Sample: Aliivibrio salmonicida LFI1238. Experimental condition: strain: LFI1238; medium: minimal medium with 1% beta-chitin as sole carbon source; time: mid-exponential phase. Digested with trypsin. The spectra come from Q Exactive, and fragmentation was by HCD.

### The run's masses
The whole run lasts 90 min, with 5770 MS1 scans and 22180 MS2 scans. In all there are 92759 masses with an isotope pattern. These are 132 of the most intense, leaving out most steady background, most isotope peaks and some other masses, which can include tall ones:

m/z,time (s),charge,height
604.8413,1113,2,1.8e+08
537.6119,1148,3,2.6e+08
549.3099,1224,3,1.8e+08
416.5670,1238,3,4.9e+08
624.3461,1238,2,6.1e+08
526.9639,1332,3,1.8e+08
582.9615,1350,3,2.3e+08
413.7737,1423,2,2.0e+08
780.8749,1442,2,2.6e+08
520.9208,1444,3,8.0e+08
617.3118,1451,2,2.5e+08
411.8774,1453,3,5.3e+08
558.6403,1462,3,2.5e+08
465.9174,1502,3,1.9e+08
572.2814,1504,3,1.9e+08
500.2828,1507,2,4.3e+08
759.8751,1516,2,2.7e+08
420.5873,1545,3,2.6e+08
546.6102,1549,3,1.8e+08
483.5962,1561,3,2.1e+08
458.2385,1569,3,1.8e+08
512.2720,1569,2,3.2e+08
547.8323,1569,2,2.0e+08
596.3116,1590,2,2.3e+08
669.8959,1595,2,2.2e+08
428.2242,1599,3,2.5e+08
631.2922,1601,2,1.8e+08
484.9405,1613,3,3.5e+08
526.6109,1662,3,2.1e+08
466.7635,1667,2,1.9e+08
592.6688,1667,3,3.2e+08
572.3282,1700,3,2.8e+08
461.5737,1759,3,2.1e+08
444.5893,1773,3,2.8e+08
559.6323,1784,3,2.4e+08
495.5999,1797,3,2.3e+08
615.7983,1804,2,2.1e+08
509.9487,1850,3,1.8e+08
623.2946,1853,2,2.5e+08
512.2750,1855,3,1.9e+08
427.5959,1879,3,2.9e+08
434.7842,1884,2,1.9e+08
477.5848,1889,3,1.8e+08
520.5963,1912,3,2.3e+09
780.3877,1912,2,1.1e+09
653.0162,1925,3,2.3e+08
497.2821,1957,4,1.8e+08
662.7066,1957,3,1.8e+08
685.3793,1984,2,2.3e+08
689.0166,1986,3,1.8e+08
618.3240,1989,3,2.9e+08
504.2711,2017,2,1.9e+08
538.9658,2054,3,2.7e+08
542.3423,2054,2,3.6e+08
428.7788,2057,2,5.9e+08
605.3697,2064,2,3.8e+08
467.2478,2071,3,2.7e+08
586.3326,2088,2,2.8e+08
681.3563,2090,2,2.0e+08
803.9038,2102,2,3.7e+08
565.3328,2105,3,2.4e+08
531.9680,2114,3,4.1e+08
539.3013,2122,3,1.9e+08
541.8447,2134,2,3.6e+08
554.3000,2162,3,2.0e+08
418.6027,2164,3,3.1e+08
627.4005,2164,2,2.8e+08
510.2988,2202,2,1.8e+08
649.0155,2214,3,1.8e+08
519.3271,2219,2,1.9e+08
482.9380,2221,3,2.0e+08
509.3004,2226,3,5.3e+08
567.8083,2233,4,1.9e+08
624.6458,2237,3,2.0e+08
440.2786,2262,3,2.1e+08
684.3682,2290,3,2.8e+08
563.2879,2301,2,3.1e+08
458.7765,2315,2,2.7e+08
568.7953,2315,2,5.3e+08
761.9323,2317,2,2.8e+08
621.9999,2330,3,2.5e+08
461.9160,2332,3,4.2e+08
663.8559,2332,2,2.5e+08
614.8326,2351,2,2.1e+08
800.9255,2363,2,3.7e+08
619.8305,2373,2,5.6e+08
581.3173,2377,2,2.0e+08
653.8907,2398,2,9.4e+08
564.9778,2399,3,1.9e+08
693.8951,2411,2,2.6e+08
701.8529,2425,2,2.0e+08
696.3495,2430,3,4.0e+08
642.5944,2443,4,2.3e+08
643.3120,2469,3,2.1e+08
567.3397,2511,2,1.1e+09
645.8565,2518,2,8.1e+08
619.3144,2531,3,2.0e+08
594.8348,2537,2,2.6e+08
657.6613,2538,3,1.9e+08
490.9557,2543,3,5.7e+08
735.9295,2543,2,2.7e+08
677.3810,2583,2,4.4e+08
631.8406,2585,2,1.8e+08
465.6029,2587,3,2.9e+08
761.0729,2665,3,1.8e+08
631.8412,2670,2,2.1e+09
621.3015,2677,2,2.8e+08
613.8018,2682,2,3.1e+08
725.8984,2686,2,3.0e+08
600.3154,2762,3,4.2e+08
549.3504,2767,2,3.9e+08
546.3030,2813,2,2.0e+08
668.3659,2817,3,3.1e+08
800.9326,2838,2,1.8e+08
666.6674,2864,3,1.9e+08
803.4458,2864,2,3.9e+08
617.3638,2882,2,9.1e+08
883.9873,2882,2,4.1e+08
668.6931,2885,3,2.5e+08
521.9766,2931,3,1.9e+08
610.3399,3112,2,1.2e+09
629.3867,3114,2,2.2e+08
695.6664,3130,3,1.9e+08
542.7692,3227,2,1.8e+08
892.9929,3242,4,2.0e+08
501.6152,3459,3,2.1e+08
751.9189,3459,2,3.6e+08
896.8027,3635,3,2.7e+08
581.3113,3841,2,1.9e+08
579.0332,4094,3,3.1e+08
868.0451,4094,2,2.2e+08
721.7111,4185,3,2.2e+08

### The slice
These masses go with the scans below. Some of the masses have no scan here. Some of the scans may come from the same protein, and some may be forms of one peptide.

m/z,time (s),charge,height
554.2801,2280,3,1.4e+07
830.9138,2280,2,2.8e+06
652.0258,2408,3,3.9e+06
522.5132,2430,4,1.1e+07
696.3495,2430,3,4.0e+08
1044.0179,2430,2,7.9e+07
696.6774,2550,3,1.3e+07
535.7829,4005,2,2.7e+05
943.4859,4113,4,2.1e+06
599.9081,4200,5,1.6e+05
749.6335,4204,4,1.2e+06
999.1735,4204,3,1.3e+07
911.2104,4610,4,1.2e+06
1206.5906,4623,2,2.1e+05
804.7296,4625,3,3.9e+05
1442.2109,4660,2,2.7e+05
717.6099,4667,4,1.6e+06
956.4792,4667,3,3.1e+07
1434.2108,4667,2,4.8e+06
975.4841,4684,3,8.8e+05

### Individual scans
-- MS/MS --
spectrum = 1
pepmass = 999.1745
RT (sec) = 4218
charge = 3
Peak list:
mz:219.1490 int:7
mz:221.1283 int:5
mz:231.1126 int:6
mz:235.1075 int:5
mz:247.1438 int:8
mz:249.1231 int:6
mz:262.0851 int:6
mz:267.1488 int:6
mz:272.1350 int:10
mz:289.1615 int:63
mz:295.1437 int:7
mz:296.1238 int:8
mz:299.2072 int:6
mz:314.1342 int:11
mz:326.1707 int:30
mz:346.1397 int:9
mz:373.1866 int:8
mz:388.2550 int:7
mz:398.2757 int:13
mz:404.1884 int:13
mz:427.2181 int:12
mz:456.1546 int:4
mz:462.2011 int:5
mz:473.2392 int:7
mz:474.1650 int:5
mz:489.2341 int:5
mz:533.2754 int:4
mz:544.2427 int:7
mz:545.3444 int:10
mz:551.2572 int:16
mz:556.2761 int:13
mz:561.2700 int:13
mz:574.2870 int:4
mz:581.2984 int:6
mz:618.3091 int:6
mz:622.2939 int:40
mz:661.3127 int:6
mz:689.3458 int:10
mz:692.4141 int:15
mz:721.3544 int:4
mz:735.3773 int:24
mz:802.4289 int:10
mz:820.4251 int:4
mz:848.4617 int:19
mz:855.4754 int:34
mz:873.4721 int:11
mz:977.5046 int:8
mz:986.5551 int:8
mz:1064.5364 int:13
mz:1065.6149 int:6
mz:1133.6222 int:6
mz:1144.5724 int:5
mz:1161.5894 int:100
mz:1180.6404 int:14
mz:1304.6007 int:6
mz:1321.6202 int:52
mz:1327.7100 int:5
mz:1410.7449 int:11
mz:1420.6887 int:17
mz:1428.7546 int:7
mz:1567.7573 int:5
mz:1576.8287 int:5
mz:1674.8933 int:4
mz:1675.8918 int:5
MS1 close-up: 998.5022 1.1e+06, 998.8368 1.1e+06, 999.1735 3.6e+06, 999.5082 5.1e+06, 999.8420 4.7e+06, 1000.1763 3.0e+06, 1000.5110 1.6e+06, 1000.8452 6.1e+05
Leading candidate: KAVVFFYPLDFTFVC[+57.0215]PSELIAFDNR
Confidence in the match: 0.99
Protein: Thioredoxin peroxidase (VSAL_I2441, B6EK71)
Fragment assignments:
VF-CO internal: 219.15
FT-CO internal: 221.13
FT-H2O internal: 231.11
VF internal: 247.14
FT internal: 249.12
FF-CO internal: 267.15
y2-NH3: 272.14
y2: 289.16
FF internal: 295.14
PSE-H2O internal: 296.12
b3: 299.21
PSE internal: 314.13
PLD internal: 326.17
b4: 398.28
y3: 404.19
PSEL internal: 427.22
PLDF internal: 473.24
C[+57.0215]PSE internal: 474.17
YPLD internal: 489.23
b5: 545.34
y4: 551.26
PLDFT internal: 574.29
y10^2: 581.30
y5: 622.29
y11^2: 661.31
b6: 692.41
PLDFTF internal: 721.35
y6: 735.38
y7: 848.46
b7: 855.48
y8: 977.50
y9: 1064.54
b9: 1065.61
y10-NH3: 1144.57
y10: 1161.59
b10: 1180.64
y11-NH3: 1304.60
y11: 1321.62
b11: 1327.71
b12-H2O: 1410.74
y12: 1420.69
b12: 1428.75
y13: 1567.76
b14: 1674.89
b14 isotope: 1675.89

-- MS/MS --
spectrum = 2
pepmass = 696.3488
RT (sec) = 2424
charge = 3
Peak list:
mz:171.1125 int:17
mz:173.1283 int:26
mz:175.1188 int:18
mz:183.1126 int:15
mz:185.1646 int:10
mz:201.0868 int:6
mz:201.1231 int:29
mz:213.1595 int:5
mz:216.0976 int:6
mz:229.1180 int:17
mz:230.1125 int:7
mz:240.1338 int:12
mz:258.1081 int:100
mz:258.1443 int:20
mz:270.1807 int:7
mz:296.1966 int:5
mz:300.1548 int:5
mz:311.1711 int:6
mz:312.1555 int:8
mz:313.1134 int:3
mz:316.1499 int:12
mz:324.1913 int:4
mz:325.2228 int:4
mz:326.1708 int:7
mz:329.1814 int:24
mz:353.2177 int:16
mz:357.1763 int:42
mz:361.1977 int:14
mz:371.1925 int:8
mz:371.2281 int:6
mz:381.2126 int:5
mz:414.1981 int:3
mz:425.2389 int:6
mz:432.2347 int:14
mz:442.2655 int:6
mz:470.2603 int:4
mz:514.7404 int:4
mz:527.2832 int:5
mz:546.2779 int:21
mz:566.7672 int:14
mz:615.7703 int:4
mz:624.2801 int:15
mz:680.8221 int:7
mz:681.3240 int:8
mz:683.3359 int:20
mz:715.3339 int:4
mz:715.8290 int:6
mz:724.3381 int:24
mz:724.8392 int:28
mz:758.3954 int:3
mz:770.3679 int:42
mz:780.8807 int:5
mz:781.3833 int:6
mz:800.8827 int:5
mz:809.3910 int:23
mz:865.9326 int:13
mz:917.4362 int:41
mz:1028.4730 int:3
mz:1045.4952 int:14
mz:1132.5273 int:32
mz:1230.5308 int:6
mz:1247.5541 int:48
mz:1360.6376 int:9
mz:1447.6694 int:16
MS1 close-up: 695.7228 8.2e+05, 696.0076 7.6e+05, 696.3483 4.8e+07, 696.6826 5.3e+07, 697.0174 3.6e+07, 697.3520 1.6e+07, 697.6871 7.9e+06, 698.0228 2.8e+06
Leading candidate: GAEVIGISIDSQFSHNAWR
Confidence in the match: 0.99
Protein: Thioredoxin peroxidase (VSAL_I2441, B6EK71)
Fragment assignments:
IG internal: 171.11
IS-CO internal: 173.13
y1: 175.12
IS-H2O internal: 183.11
VI-CO internal: 185.16
AE internal: 201.09
IS internal: 201.12
VI internal: 213.16
SQ internal: 216.10
EV internal: 229.12
a3: 230.11
GIS-H2O internal: 240.13
b3: 258.11
GIS internal: 258.14
VIG internal: 270.18
AEV internal: 300.15
SID internal: 316.15
a4: 329.18
b4: 357.18
y2: 361.20
IGIS internal: 371.23
y3: 432.23
a5: 442.27
b5: 470.26
y8-NH3^2: 514.74
b6: 527.28
y4: 546.28
y9^2: 566.77
y10-NH3^2: 615.77
y10^2: 624.28
y11^2: 680.82
y11^2 isotope: 681.32
y5: 683.34
y12-H2O^2: 715.33
y12-NH3^2: 715.83
y12^2: 724.34
y12^2 isotope: 724.84
y6: 770.37
y13^2: 780.88
y13^2 isotope: 781.38
y14-NH3^2: 800.88
y14^2: 809.39
y15^2: 865.93
y7: 917.44
y8-NH3: 1028.47
y8: 1045.50
y9: 1132.53
y10-NH3: 1230.53
y10: 1247.55
y11: 1360.64
y12: 1447.67

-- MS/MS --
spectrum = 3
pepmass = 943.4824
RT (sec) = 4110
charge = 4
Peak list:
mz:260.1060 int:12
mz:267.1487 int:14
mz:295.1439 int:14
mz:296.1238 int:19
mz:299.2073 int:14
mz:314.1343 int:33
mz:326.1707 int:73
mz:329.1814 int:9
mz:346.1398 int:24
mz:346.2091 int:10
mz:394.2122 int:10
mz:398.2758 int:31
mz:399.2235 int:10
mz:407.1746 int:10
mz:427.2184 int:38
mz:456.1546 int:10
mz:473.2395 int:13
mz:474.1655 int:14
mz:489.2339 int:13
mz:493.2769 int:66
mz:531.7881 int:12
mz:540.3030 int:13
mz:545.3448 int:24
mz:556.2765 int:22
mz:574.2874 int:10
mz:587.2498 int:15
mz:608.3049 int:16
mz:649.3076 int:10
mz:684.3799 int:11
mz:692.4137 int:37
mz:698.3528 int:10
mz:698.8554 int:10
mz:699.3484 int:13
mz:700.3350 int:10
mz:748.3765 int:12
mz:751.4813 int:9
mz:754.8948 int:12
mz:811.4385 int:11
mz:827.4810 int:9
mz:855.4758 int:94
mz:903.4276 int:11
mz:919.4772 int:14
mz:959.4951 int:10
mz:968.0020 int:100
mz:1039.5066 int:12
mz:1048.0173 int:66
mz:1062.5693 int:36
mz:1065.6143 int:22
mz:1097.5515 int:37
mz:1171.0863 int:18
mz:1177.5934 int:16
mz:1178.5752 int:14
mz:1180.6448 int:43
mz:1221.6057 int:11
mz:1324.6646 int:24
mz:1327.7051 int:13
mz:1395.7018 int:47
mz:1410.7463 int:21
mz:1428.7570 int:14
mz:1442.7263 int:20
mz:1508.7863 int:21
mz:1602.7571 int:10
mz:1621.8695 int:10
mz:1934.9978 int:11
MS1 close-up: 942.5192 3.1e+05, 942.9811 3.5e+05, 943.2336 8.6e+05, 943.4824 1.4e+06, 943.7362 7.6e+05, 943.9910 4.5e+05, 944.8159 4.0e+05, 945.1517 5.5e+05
Leading candidate: KAVVFFYPLDFTFVC[+57.0215]PSELIAFDNRLADFQAK isolated at M+2
Confidence in the match: 0.99
Protein: Thioredoxin peroxidase (VSAL_I2441, B6EK71)
Fragment assignments:
VC[+57.0215] internal: 260.11
FF-CO internal: 267.15
FF internal: 295.14
PSE-H2O internal: 296.12
b3: 299.21
PSE internal: 314.13
PLD internal: 326.17
y3-NH3: 329.18
y3: 346.21
VFF internal: 394.21
b4: 398.28
FVC[+57.0215] internal: 407.17
PSEL internal: 427.22
PLDF internal: 473.24
C[+57.0215]PSE internal: 474.17
YPLD internal: 489.23
y4: 493.28
y9^2: 531.79
PSELI internal: 540.30
b5: 545.34
PLDFT internal: 574.29
y5: 608.30
b6: 692.41
y12^2: 698.35
y12^2 isotope: 698.86
y13^2: 754.89
y14^2: 811.44
a7: 827.48
b7: 855.48
y16^2: 919.48
y17-NH3^2: 959.50
y17^2: 968.00
y18-NH3^2: 1039.51
y18^2: 1048.02
y9: 1062.57
b9: 1065.61
y19^2: 1097.55
y20^2: 1171.09
y10: 1177.59
b10: 1180.64
y21^2: 1221.61
y11: 1324.66
b11: 1327.71
y12: 1395.70
b12-H2O: 1410.75
b12: 1428.76
y13: 1508.79
y14: 1621.87
y17: 1935.00

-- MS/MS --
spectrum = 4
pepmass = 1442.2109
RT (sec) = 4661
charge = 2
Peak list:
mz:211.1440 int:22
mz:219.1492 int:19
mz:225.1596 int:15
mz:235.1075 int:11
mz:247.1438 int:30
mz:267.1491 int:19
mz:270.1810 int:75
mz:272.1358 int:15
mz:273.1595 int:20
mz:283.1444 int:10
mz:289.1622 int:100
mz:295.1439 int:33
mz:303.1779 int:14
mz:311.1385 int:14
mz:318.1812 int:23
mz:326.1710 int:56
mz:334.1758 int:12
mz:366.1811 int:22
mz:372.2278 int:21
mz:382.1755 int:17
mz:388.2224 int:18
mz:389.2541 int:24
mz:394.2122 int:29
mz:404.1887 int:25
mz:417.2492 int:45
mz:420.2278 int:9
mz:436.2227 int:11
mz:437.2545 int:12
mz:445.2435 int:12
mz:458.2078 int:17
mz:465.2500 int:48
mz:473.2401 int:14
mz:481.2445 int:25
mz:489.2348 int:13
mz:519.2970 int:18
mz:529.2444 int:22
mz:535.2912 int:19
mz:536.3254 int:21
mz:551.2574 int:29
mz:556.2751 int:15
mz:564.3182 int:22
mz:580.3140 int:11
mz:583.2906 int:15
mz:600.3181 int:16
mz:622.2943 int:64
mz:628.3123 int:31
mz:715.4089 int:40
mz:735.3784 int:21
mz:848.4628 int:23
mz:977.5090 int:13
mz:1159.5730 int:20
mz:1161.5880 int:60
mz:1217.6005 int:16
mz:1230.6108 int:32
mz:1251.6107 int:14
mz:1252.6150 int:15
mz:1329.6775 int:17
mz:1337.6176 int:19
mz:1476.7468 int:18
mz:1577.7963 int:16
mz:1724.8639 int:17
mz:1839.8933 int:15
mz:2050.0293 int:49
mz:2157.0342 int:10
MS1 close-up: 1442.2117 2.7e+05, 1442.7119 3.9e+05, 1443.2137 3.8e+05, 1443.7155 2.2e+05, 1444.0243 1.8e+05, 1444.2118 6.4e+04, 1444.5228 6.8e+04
Leading candidate: AVVFFYP[+15.9949]LDFTFVC[+57.0215]PSELIAFDNR
Confidence in the match: 0.45
Close rivals: AVVFFYPLDFTFVC[+57.0215]P[+15.9949]SELIAFDNR, 0.20
Protein: Thioredoxin peroxidase (VSAL_I2441, B6EK71), if the peptide is right
Fragment assignments (top candidate):
b3: 270.18
y2-NH3: 272.14
y2: 289.16
a4: 389.25
VFF internal: 394.21
y3: 404.19
b4: 417.25
FFY internal: 458.21
P[+15.9949]LDF internal: 489.23
a5: 536.33
y4: 551.26
b5: 564.32
y5: 622.29
y6: 735.38
y7: 848.46
y8: 977.51
y10: 1161.59
y18: 2157.03

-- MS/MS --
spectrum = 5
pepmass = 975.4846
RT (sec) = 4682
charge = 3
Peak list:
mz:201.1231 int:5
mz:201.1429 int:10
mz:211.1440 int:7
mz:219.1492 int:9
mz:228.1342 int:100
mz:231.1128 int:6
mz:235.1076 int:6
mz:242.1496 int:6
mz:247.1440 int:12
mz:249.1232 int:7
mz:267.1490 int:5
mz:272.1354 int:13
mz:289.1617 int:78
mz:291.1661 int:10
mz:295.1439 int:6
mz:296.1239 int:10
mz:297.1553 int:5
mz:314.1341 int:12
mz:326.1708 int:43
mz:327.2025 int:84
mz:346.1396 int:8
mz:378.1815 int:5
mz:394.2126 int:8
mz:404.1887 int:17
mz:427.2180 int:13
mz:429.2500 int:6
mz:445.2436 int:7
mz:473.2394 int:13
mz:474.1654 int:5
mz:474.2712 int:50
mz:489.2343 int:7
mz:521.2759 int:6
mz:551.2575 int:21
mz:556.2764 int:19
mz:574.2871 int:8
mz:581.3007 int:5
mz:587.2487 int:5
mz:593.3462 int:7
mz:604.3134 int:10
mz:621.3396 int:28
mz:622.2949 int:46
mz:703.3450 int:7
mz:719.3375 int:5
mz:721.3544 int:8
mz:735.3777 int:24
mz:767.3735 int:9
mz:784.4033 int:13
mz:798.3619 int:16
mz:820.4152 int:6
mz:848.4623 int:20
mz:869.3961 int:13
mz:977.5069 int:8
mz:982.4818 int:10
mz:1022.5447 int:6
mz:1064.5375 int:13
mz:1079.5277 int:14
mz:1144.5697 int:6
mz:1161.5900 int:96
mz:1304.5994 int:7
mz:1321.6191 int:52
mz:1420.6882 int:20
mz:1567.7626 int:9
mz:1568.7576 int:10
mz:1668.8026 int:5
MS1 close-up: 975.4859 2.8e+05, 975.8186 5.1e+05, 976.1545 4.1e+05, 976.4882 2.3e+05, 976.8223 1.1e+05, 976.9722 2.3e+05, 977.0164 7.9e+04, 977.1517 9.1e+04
Relative to scan 1, the neutral mass is about 71.07 Da lighter. Shared peaks include that scan's y7, y8, y9, y10, y10^2, y11, y12 and y13. Shifted by that mass: that scan's b3 to 228.13 (b2 here), b4 to 327.20 (b3 here), b5 to 474.27 (b4 here), b6 to 621.34 (b5 here), b7 to 784.40 (b6 here).
Leading candidate: [+57.0215]-AVVFFYPLDFTFVC[+57.0215]PSELIAFDNR
Confidence in the match: 0.75
Protein: Thioredoxin peroxidase (VSAL_I2441, B6EK71), if the peptide is right
Fragment assignments:
PL internal: 211.14
VF-CO internal: 219.15
b2: 228.13
FT-H2O internal: 231.11
VF internal: 247.14
FT internal: 249.12
FF-CO internal: 267.15
y2-NH3: 272.14
y2: 289.16
FF internal: 295.14
PSE-H2O internal: 296.12
PSE internal: 314.13
PLD internal: 326.17
b3: 327.20
VFF internal: 394.21
y3: 404.19
PSEL internal: 427.22
PLDF internal: 473.24
C[+57.0215]PSE internal: 474.17
b4: 474.27
YPLD internal: 489.23
FYPL internal: 521.28
y4: 551.26
PLDFT internal: 574.29
y10^2: 581.30
a5: 593.35
b5: 621.34
y5: 622.29
PLDFTF internal: 721.35
y6: 735.38
b6: 784.40
y7: 848.46
y8: 977.51
y9: 1064.54
y10-NH3: 1144.57
y10: 1161.59
y11-NH3: 1304.60
y11: 1321.62
y12: 1420.69
y13: 1567.76
y13 isotope: 1568.76
y14: 1668.80

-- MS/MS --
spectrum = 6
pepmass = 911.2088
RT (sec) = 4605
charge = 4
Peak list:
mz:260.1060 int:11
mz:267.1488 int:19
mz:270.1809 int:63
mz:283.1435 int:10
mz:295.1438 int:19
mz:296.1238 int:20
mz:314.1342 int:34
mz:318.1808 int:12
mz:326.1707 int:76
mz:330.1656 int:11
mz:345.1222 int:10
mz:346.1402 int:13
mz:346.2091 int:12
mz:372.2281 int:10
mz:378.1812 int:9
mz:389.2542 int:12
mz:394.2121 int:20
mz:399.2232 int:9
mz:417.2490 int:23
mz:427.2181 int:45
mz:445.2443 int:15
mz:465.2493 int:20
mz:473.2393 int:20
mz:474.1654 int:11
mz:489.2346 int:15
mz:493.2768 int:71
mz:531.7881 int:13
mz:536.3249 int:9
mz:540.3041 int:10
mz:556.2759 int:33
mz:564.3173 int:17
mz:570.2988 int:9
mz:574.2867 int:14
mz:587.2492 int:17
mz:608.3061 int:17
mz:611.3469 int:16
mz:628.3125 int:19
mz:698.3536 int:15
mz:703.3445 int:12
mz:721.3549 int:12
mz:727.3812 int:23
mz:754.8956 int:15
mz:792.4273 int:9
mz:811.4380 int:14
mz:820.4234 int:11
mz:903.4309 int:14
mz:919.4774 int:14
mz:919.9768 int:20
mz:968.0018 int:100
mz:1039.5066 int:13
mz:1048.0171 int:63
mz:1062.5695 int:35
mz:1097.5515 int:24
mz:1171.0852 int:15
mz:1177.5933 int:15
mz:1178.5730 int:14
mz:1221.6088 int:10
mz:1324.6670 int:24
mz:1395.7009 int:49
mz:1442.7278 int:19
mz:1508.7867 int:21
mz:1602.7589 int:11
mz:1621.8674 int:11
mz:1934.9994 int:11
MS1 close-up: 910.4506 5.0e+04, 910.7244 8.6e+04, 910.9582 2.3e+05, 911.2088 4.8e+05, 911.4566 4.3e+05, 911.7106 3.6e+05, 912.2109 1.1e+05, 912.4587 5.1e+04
Leading candidate: AVVFFYPLDFTFVC[+57.0215]PSELIAFDNRLADFQAK isolated at M+1
Confidence in the match: 0.99
Protein: Thioredoxin peroxidase (VSAL_I2441, B6EK71)
Fragment assignments:
VC[+57.0215] internal: 260.11
FF-CO internal: 267.15
b3: 270.18
FF internal: 295.14
PSE-H2O internal: 296.12
PSE internal: 314.13
PLD internal: 326.17
SEL internal: 330.17
C[+57.0215]PS internal: 345.12
y3: 346.21
a4: 389.25
VFF internal: 394.21
b4: 417.25
PSEL internal: 427.22
PLDF internal: 473.24
C[+57.0215]PSE internal: 474.17
YPLD internal: 489.23
y4: 493.28
y9^2: 531.79
a5: 536.32
PSELI internal: 540.30
b5: 564.32
PLDFT internal: 574.29
y5: 608.31
y12^2: 698.35
PLDFTF internal: 721.35
b6: 727.38
y13^2: 754.90
y7: 792.43
y14^2: 811.44
y16^2: 919.48
y16^2 isotope: 919.98
y17^2: 968.00
y18-NH3^2: 1039.51
y18^2: 1048.02
y9: 1062.57
y19^2: 1097.55
y20^2: 1171.09
y10: 1177.59
y21^2: 1221.61
y11: 1324.67
y12: 1395.70
y13: 1508.79
y14: 1621.87
y17: 1935.00

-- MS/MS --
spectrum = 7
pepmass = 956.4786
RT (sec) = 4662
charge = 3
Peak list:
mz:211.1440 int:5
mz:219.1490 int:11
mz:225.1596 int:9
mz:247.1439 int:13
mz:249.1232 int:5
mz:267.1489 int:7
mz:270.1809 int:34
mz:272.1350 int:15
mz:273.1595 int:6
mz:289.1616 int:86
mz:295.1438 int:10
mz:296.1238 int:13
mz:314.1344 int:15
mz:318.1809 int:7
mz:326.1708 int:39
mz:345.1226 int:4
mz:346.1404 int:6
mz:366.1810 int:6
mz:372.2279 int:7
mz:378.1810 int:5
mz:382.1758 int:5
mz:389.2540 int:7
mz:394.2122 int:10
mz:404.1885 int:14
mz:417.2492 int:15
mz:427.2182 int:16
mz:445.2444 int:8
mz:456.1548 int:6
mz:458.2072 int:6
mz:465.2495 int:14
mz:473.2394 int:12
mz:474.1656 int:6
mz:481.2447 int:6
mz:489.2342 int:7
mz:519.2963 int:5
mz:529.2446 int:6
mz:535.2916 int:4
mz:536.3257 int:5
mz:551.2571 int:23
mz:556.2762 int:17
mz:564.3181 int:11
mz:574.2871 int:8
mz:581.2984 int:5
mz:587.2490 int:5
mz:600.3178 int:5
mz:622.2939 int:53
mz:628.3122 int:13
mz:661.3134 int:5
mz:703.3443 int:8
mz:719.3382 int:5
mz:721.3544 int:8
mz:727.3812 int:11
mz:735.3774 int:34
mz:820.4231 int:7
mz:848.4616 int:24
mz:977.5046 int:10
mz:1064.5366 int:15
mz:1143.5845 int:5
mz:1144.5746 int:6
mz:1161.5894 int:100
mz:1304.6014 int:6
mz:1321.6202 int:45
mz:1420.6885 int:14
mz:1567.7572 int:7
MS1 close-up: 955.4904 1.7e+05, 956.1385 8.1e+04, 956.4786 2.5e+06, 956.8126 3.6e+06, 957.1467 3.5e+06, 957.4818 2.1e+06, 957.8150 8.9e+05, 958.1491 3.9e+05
Compared with scan 1, the neutral mass is about 128.09 Da lighter. The peaks in common include scan 1's y8, y9, y10, y10^2, y11, y11^2, y12 and y13. Moved by the same mass: scan 1's b4 to 270.18 (b3 here), b5 to 417.25 (b4 here), b6 to 564.32 (b5 here), b7 to 727.38 (b6 here).
Leading candidate: AVVFFYPLDFTFVC[+57.0215]PSELIAFDNR
Confidence in the match: 0.99
Protein: Thioredoxin peroxidase (VSAL_I2441, B6EK71)
Fragment assignments:
PL internal: 211.14
VF-CO internal: 219.15
VF internal: 247.14
FT internal: 249.12
FF-CO internal: 267.15
b3: 270.18
y2-NH3: 272.14
y2: 289.16
FF internal: 295.14
PSE-H2O internal: 296.12
PSE internal: 314.13
PLD internal: 326.17
C[+57.0215]PS internal: 345.12
a4: 389.25
VFF internal: 394.21
y3: 404.19
b4: 417.25
PSEL internal: 427.22
FFY internal: 458.21
PLDF internal: 473.24
C[+57.0215]PSE internal: 474.17
YPLD internal: 489.23
a5: 536.33
y4: 551.26
b5: 564.32
PLDFT internal: 574.29
y10^2: 581.30
y5: 622.29
y11^2: 661.31
PLDFTF internal: 721.35
b6: 727.38
y6: 735.38
y7: 848.46
y8: 977.50
y9: 1064.54
y10-H2O: 1143.58
y10: 1161.59
y11-NH3: 1304.60
y11: 1321.62
y12: 1420.69
y13: 1567.76

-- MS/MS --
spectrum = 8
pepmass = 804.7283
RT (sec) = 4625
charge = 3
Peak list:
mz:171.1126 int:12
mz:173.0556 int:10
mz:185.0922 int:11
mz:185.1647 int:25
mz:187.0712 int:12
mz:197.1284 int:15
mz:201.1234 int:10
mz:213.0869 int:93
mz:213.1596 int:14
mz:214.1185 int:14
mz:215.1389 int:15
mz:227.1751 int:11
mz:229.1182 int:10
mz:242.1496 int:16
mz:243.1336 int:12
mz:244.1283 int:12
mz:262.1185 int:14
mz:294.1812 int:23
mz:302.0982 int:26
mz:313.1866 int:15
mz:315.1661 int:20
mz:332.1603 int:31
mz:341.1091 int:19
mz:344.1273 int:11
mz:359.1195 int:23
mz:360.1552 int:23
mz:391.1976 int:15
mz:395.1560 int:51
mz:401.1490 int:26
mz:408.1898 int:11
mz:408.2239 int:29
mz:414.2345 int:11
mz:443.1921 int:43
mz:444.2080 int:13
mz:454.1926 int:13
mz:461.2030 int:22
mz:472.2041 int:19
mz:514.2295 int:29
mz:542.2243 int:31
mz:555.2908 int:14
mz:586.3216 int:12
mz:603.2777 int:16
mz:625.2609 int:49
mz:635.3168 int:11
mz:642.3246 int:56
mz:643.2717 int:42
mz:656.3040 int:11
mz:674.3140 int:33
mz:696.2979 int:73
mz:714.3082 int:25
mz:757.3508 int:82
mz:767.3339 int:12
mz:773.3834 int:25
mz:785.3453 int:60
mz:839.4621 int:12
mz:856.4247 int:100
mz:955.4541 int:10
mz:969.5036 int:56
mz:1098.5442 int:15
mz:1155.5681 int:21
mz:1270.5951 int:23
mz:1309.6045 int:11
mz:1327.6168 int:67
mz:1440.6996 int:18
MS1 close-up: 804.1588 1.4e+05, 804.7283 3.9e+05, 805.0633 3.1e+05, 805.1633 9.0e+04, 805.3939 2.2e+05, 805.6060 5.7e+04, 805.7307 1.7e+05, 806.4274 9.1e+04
Leading candidate: QAPDFTAAAVLGN[+0.9840]GEIVDSFNFK
Confidence in the match: 0.99
Protein: Thioredoxin peroxidase (VSAL_I2441, B6EK71)
Fragment assignments:
AV internal: 171.11
GN[+0.9840] internal: 173.06
PD-CO internal: 185.09
VL-CO internal: 185.16
GE internal: 187.07
PD internal: 213.09
VL internal: 213.16
AAA internal: 214.12
EI-CO internal: 215.14
AAV internal: 242.15
EI internal: 243.13
TAA internal: 244.13
FN internal: 262.12
y2: 294.18
N[+0.9840]GE internal: 302.10
AAAV internal: 313.19
TAAA internal: 315.17
GN[+0.9840]GE internal: 359.12
PDF internal: 360.16
y3-NH3: 391.20
b4-NH3: 395.16
y3: 408.22
PDFT internal: 461.20
b5-NH3: 542.22
y4: 555.29
PDFTAA internal: 603.28
y5: 642.32
b6-NH3: 643.27
b7-NH3: 714.31
y6: 757.35
b8-NH3: 785.35
y7: 856.42
b10-NH3: 955.45
y8: 969.50
y9: 1098.54
y10: 1155.57
y11: 1270.60
y12-H2O: 1309.60
y12: 1327.62
y13: 1440.70

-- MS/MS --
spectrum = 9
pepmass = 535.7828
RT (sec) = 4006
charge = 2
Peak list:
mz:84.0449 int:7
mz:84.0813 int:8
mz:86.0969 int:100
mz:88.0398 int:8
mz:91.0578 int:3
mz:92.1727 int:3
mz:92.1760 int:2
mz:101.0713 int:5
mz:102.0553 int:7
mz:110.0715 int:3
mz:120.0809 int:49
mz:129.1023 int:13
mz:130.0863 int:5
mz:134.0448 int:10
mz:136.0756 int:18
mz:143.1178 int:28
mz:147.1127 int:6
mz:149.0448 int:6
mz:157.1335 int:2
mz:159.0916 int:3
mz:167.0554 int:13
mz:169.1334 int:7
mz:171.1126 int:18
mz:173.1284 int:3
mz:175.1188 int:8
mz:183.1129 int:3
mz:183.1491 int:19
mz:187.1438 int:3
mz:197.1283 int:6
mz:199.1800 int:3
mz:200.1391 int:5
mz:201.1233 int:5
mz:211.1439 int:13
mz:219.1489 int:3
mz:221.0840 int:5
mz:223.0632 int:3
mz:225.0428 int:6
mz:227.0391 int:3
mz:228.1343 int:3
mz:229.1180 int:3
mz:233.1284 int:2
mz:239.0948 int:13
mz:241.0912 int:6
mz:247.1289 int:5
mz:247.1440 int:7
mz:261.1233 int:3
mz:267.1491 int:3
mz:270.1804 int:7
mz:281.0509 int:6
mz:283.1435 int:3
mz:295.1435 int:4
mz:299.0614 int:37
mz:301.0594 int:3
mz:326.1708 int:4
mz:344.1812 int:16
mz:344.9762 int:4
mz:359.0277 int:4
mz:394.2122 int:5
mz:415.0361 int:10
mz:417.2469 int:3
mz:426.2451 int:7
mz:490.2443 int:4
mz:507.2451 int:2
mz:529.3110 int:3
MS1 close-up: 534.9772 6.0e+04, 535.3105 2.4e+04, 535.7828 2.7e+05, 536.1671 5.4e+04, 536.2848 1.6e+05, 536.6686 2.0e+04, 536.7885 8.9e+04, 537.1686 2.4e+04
Leading candidate: AVVFFYPLD
Confidence in the match: 0.90
Protein: Thioredoxin peroxidase (VSAL_I2441, B6EK71)
Fragment assignments:
immonium L/I: 86.10
immonium D: 88.04
immonium F: 120.08
y1: 134.04
immonium Y: 136.08
a2: 143.12
b2: 171.11
PL-CO internal: 183.15
PL internal: 211.14
VF-CO internal: 219.15
y2-H2O: 229.12
YP-CO internal: 233.13
y2: 247.13
VF internal: 247.14
YP internal: 261.12
FF-CO internal: 267.15
b3: 270.18
FF internal: 295.14
y3-H2O: 326.17
y3: 344.18
VFF internal: 394.21
b4: 417.25
y4: 507.25

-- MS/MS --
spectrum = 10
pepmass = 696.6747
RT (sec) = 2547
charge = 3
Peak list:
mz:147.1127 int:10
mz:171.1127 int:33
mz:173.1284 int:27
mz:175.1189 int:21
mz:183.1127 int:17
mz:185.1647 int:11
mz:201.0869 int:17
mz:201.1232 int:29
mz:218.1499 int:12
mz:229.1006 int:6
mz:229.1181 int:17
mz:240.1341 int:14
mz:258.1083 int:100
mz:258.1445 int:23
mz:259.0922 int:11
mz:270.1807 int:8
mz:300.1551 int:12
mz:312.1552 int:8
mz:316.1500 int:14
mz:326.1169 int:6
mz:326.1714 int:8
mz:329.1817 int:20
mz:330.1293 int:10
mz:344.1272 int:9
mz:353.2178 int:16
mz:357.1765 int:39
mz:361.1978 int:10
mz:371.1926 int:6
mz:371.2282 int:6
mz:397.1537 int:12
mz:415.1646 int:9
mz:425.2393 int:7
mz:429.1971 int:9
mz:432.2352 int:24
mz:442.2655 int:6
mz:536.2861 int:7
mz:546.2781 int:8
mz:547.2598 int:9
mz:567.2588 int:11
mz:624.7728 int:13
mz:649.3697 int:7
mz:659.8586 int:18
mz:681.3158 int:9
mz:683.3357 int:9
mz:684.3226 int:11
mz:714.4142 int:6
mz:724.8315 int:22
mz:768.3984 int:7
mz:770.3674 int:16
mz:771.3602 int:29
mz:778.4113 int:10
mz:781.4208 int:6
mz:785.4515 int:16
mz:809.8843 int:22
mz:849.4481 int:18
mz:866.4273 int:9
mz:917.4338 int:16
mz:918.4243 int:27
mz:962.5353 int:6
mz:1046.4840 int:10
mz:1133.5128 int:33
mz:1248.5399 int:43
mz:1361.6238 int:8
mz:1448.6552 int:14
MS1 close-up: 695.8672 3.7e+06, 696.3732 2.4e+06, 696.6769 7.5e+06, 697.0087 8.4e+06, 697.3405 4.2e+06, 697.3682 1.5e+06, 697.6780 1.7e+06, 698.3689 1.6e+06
Leading candidate: GAEVIGISIDSQ[+0.9840]FSHNAWR
Confidence in the match: 0.45
Close rivals: GAEVIGISIDSQFSHN[+0.9840]AWR, 0.45
Protein: Thioredoxin peroxidase (VSAL_I2441, B6EK71)
Fragment assignments (top candidate):
IG internal: 171.11
IS-CO internal: 173.13
y1: 175.12
IS-H2O internal: 183.11
AE internal: 201.09
IS internal: 201.12
EV internal: 229.12
GIS-H2O internal: 240.13
b3: 258.11
GIS internal: 258.14
VIG internal: 270.18
AEV internal: 300.16
SID internal: 316.15
a4: 329.18
b4: 357.18
y2: 361.20
IGIS internal: 371.23
y3: 432.24
y4: 546.28
y9^2: 567.26
y10^2: 624.77
y11^2: 681.32
y5: 683.34
y12^2: 724.83
y6: 770.37
y14^2: 809.88
y15^2: 866.43
y7: 917.43
y8: 1046.48
y9: 1133.51
y10: 1248.54
y11: 1361.62
y12: 1448.66

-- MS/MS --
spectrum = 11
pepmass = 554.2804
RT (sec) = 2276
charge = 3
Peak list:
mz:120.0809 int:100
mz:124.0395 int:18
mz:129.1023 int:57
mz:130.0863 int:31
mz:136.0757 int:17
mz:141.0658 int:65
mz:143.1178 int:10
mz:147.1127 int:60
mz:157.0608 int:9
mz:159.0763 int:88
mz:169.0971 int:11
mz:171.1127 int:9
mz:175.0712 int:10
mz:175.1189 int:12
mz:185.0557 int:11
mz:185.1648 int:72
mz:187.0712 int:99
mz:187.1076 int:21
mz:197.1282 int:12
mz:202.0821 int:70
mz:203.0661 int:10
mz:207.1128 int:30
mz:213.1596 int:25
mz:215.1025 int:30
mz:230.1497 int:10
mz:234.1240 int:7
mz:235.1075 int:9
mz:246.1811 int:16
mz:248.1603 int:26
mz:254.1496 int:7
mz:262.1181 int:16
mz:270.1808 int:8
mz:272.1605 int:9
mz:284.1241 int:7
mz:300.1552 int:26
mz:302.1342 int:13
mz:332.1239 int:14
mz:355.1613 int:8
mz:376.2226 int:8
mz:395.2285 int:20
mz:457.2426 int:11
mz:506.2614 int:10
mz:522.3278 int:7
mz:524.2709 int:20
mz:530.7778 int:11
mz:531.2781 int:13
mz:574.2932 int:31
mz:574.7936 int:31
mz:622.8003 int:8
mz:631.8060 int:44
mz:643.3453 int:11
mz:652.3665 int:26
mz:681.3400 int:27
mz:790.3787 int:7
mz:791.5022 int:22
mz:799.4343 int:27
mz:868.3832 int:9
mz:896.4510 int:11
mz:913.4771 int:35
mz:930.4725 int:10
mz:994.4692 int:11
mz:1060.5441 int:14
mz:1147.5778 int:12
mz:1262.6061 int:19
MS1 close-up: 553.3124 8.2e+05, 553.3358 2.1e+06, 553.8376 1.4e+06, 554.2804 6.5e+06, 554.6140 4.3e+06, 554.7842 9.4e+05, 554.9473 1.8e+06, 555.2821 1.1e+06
Leading candidate: GEIVDSFNFKEFTK
Confidence in the match: 0.99
Protein: Thioredoxin peroxidase (VSAL_I2441, B6EK71)
Fragment assignments:
immonium F: 120.08
y1-H2O: 129.10
y1-NH3: 130.09
y1: 147.11
a2: 159.08
DS-CO internal: 175.07
DS-H2O internal: 185.06
IV-CO internal: 185.16
b2: 187.07
VD-CO internal: 187.11
DS internal: 203.07
SF-CO internal: 207.11
IV internal: 213.16
VD internal: 215.10
y2-H2O: 230.15
FN-CO internal: 234.12
SF internal: 235.11
y2: 248.16
FN internal: 262.12
a3: 272.16
VDS-H2O internal: 284.12
b3: 300.16
VDS internal: 302.13
y3: 395.23
y7^2: 457.24
y4-H2O: 506.26
y4: 524.27
y8^2: 530.78
y8^2 isotope: 531.28
y9^2: 574.29
y9^2 isotope: 574.79
y10-H2O^2: 622.80
y10^2: 631.81
y5: 652.37
y11^2: 681.34
y6: 799.43
y7-NH3: 896.45
y7: 913.48
y8: 1060.54
y9: 1147.58
y10: 1262.61

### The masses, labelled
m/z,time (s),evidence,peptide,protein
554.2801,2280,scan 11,GEIVDSFNFKEFTK,Thioredoxin peroxidase (B6EK71)
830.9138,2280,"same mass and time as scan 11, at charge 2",GEIVDSFNFKEFTK,Thioredoxin peroxidase (B6EK71)
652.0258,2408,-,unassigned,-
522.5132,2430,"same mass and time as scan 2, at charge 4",GAEVIGISIDSQFSHNAWR,Thioredoxin peroxidase (B6EK71)
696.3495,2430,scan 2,GAEVIGISIDSQFSHNAWR,Thioredoxin peroxidase (B6EK71)
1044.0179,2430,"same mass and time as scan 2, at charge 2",GAEVIGISIDSQFSHNAWR,Thioredoxin peroxidase (B6EK71)
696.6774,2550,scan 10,GAEVIGISIDSQ[+0.9840]FSHNAWR (site uncertain),Thioredoxin peroxidase (B6EK71)
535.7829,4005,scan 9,AVVFFYPLD,Thioredoxin peroxidase (B6EK71)
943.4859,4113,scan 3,KAVVFFYPLDFTFVC[+57.0215]PSELIAFDNRLADFQAK isolated at M+2,Thioredoxin peroxidase (B6EK71)
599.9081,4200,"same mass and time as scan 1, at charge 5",KAVVFFYPLDFTFVC[+57.0215]PSELIAFDNR,Thioredoxin peroxidase (B6EK71)
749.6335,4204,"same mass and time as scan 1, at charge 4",KAVVFFYPLDFTFVC[+57.0215]PSELIAFDNR,Thioredoxin peroxidase (B6EK71)
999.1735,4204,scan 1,KAVVFFYPLDFTFVC[+57.0215]PSELIAFDNR,Thioredoxin peroxidase (B6EK71)
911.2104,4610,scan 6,AVVFFYPLDFTFVC[+57.0215]PSELIAFDNRLADFQAK isolated at M+1,Thioredoxin peroxidase (B6EK71)
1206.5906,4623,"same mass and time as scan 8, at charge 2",QAPDFTAAAVLGN[+0.9840]GEIVDSFNFK,Thioredoxin peroxidase (B6EK71)
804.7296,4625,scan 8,QAPDFTAAAVLGN[+0.9840]GEIVDSFNFK,Thioredoxin peroxidase (B6EK71)
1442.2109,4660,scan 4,AVVFFYP[+15.9949]LDFTFVC[+57.0215]PSELIAFDNR (only a guess),"Thioredoxin peroxidase (B6EK71), if the peptide is right"
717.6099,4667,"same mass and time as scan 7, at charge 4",AVVFFYPLDFTFVC[+57.0215]PSELIAFDNR,Thioredoxin peroxidase (B6EK71)
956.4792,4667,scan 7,AVVFFYPLDFTFVC[+57.0215]PSELIAFDNR,Thioredoxin peroxidase (B6EK71)
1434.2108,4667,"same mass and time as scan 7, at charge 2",AVVFFYPLDFTFVC[+57.0215]PSELIAFDNR,Thioredoxin peroxidase (B6EK71)
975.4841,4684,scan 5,[+57.0215]-AVVFFYPLDFTFVC[+57.0215]PSELIAFDNR (uncertain),"Thioredoxin peroxidase (B6EK71), if the peptide is right"

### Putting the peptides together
- Scans 1, 2, 3, 6, 7, 8, 9, 10 and 11: 8 peptides of Thioredoxin peroxidase (VSAL_I2441, B6EK71). These scans cover residues 7-33 and 36-86 of its 202 residues. Scans 4 and 5 may belong here too.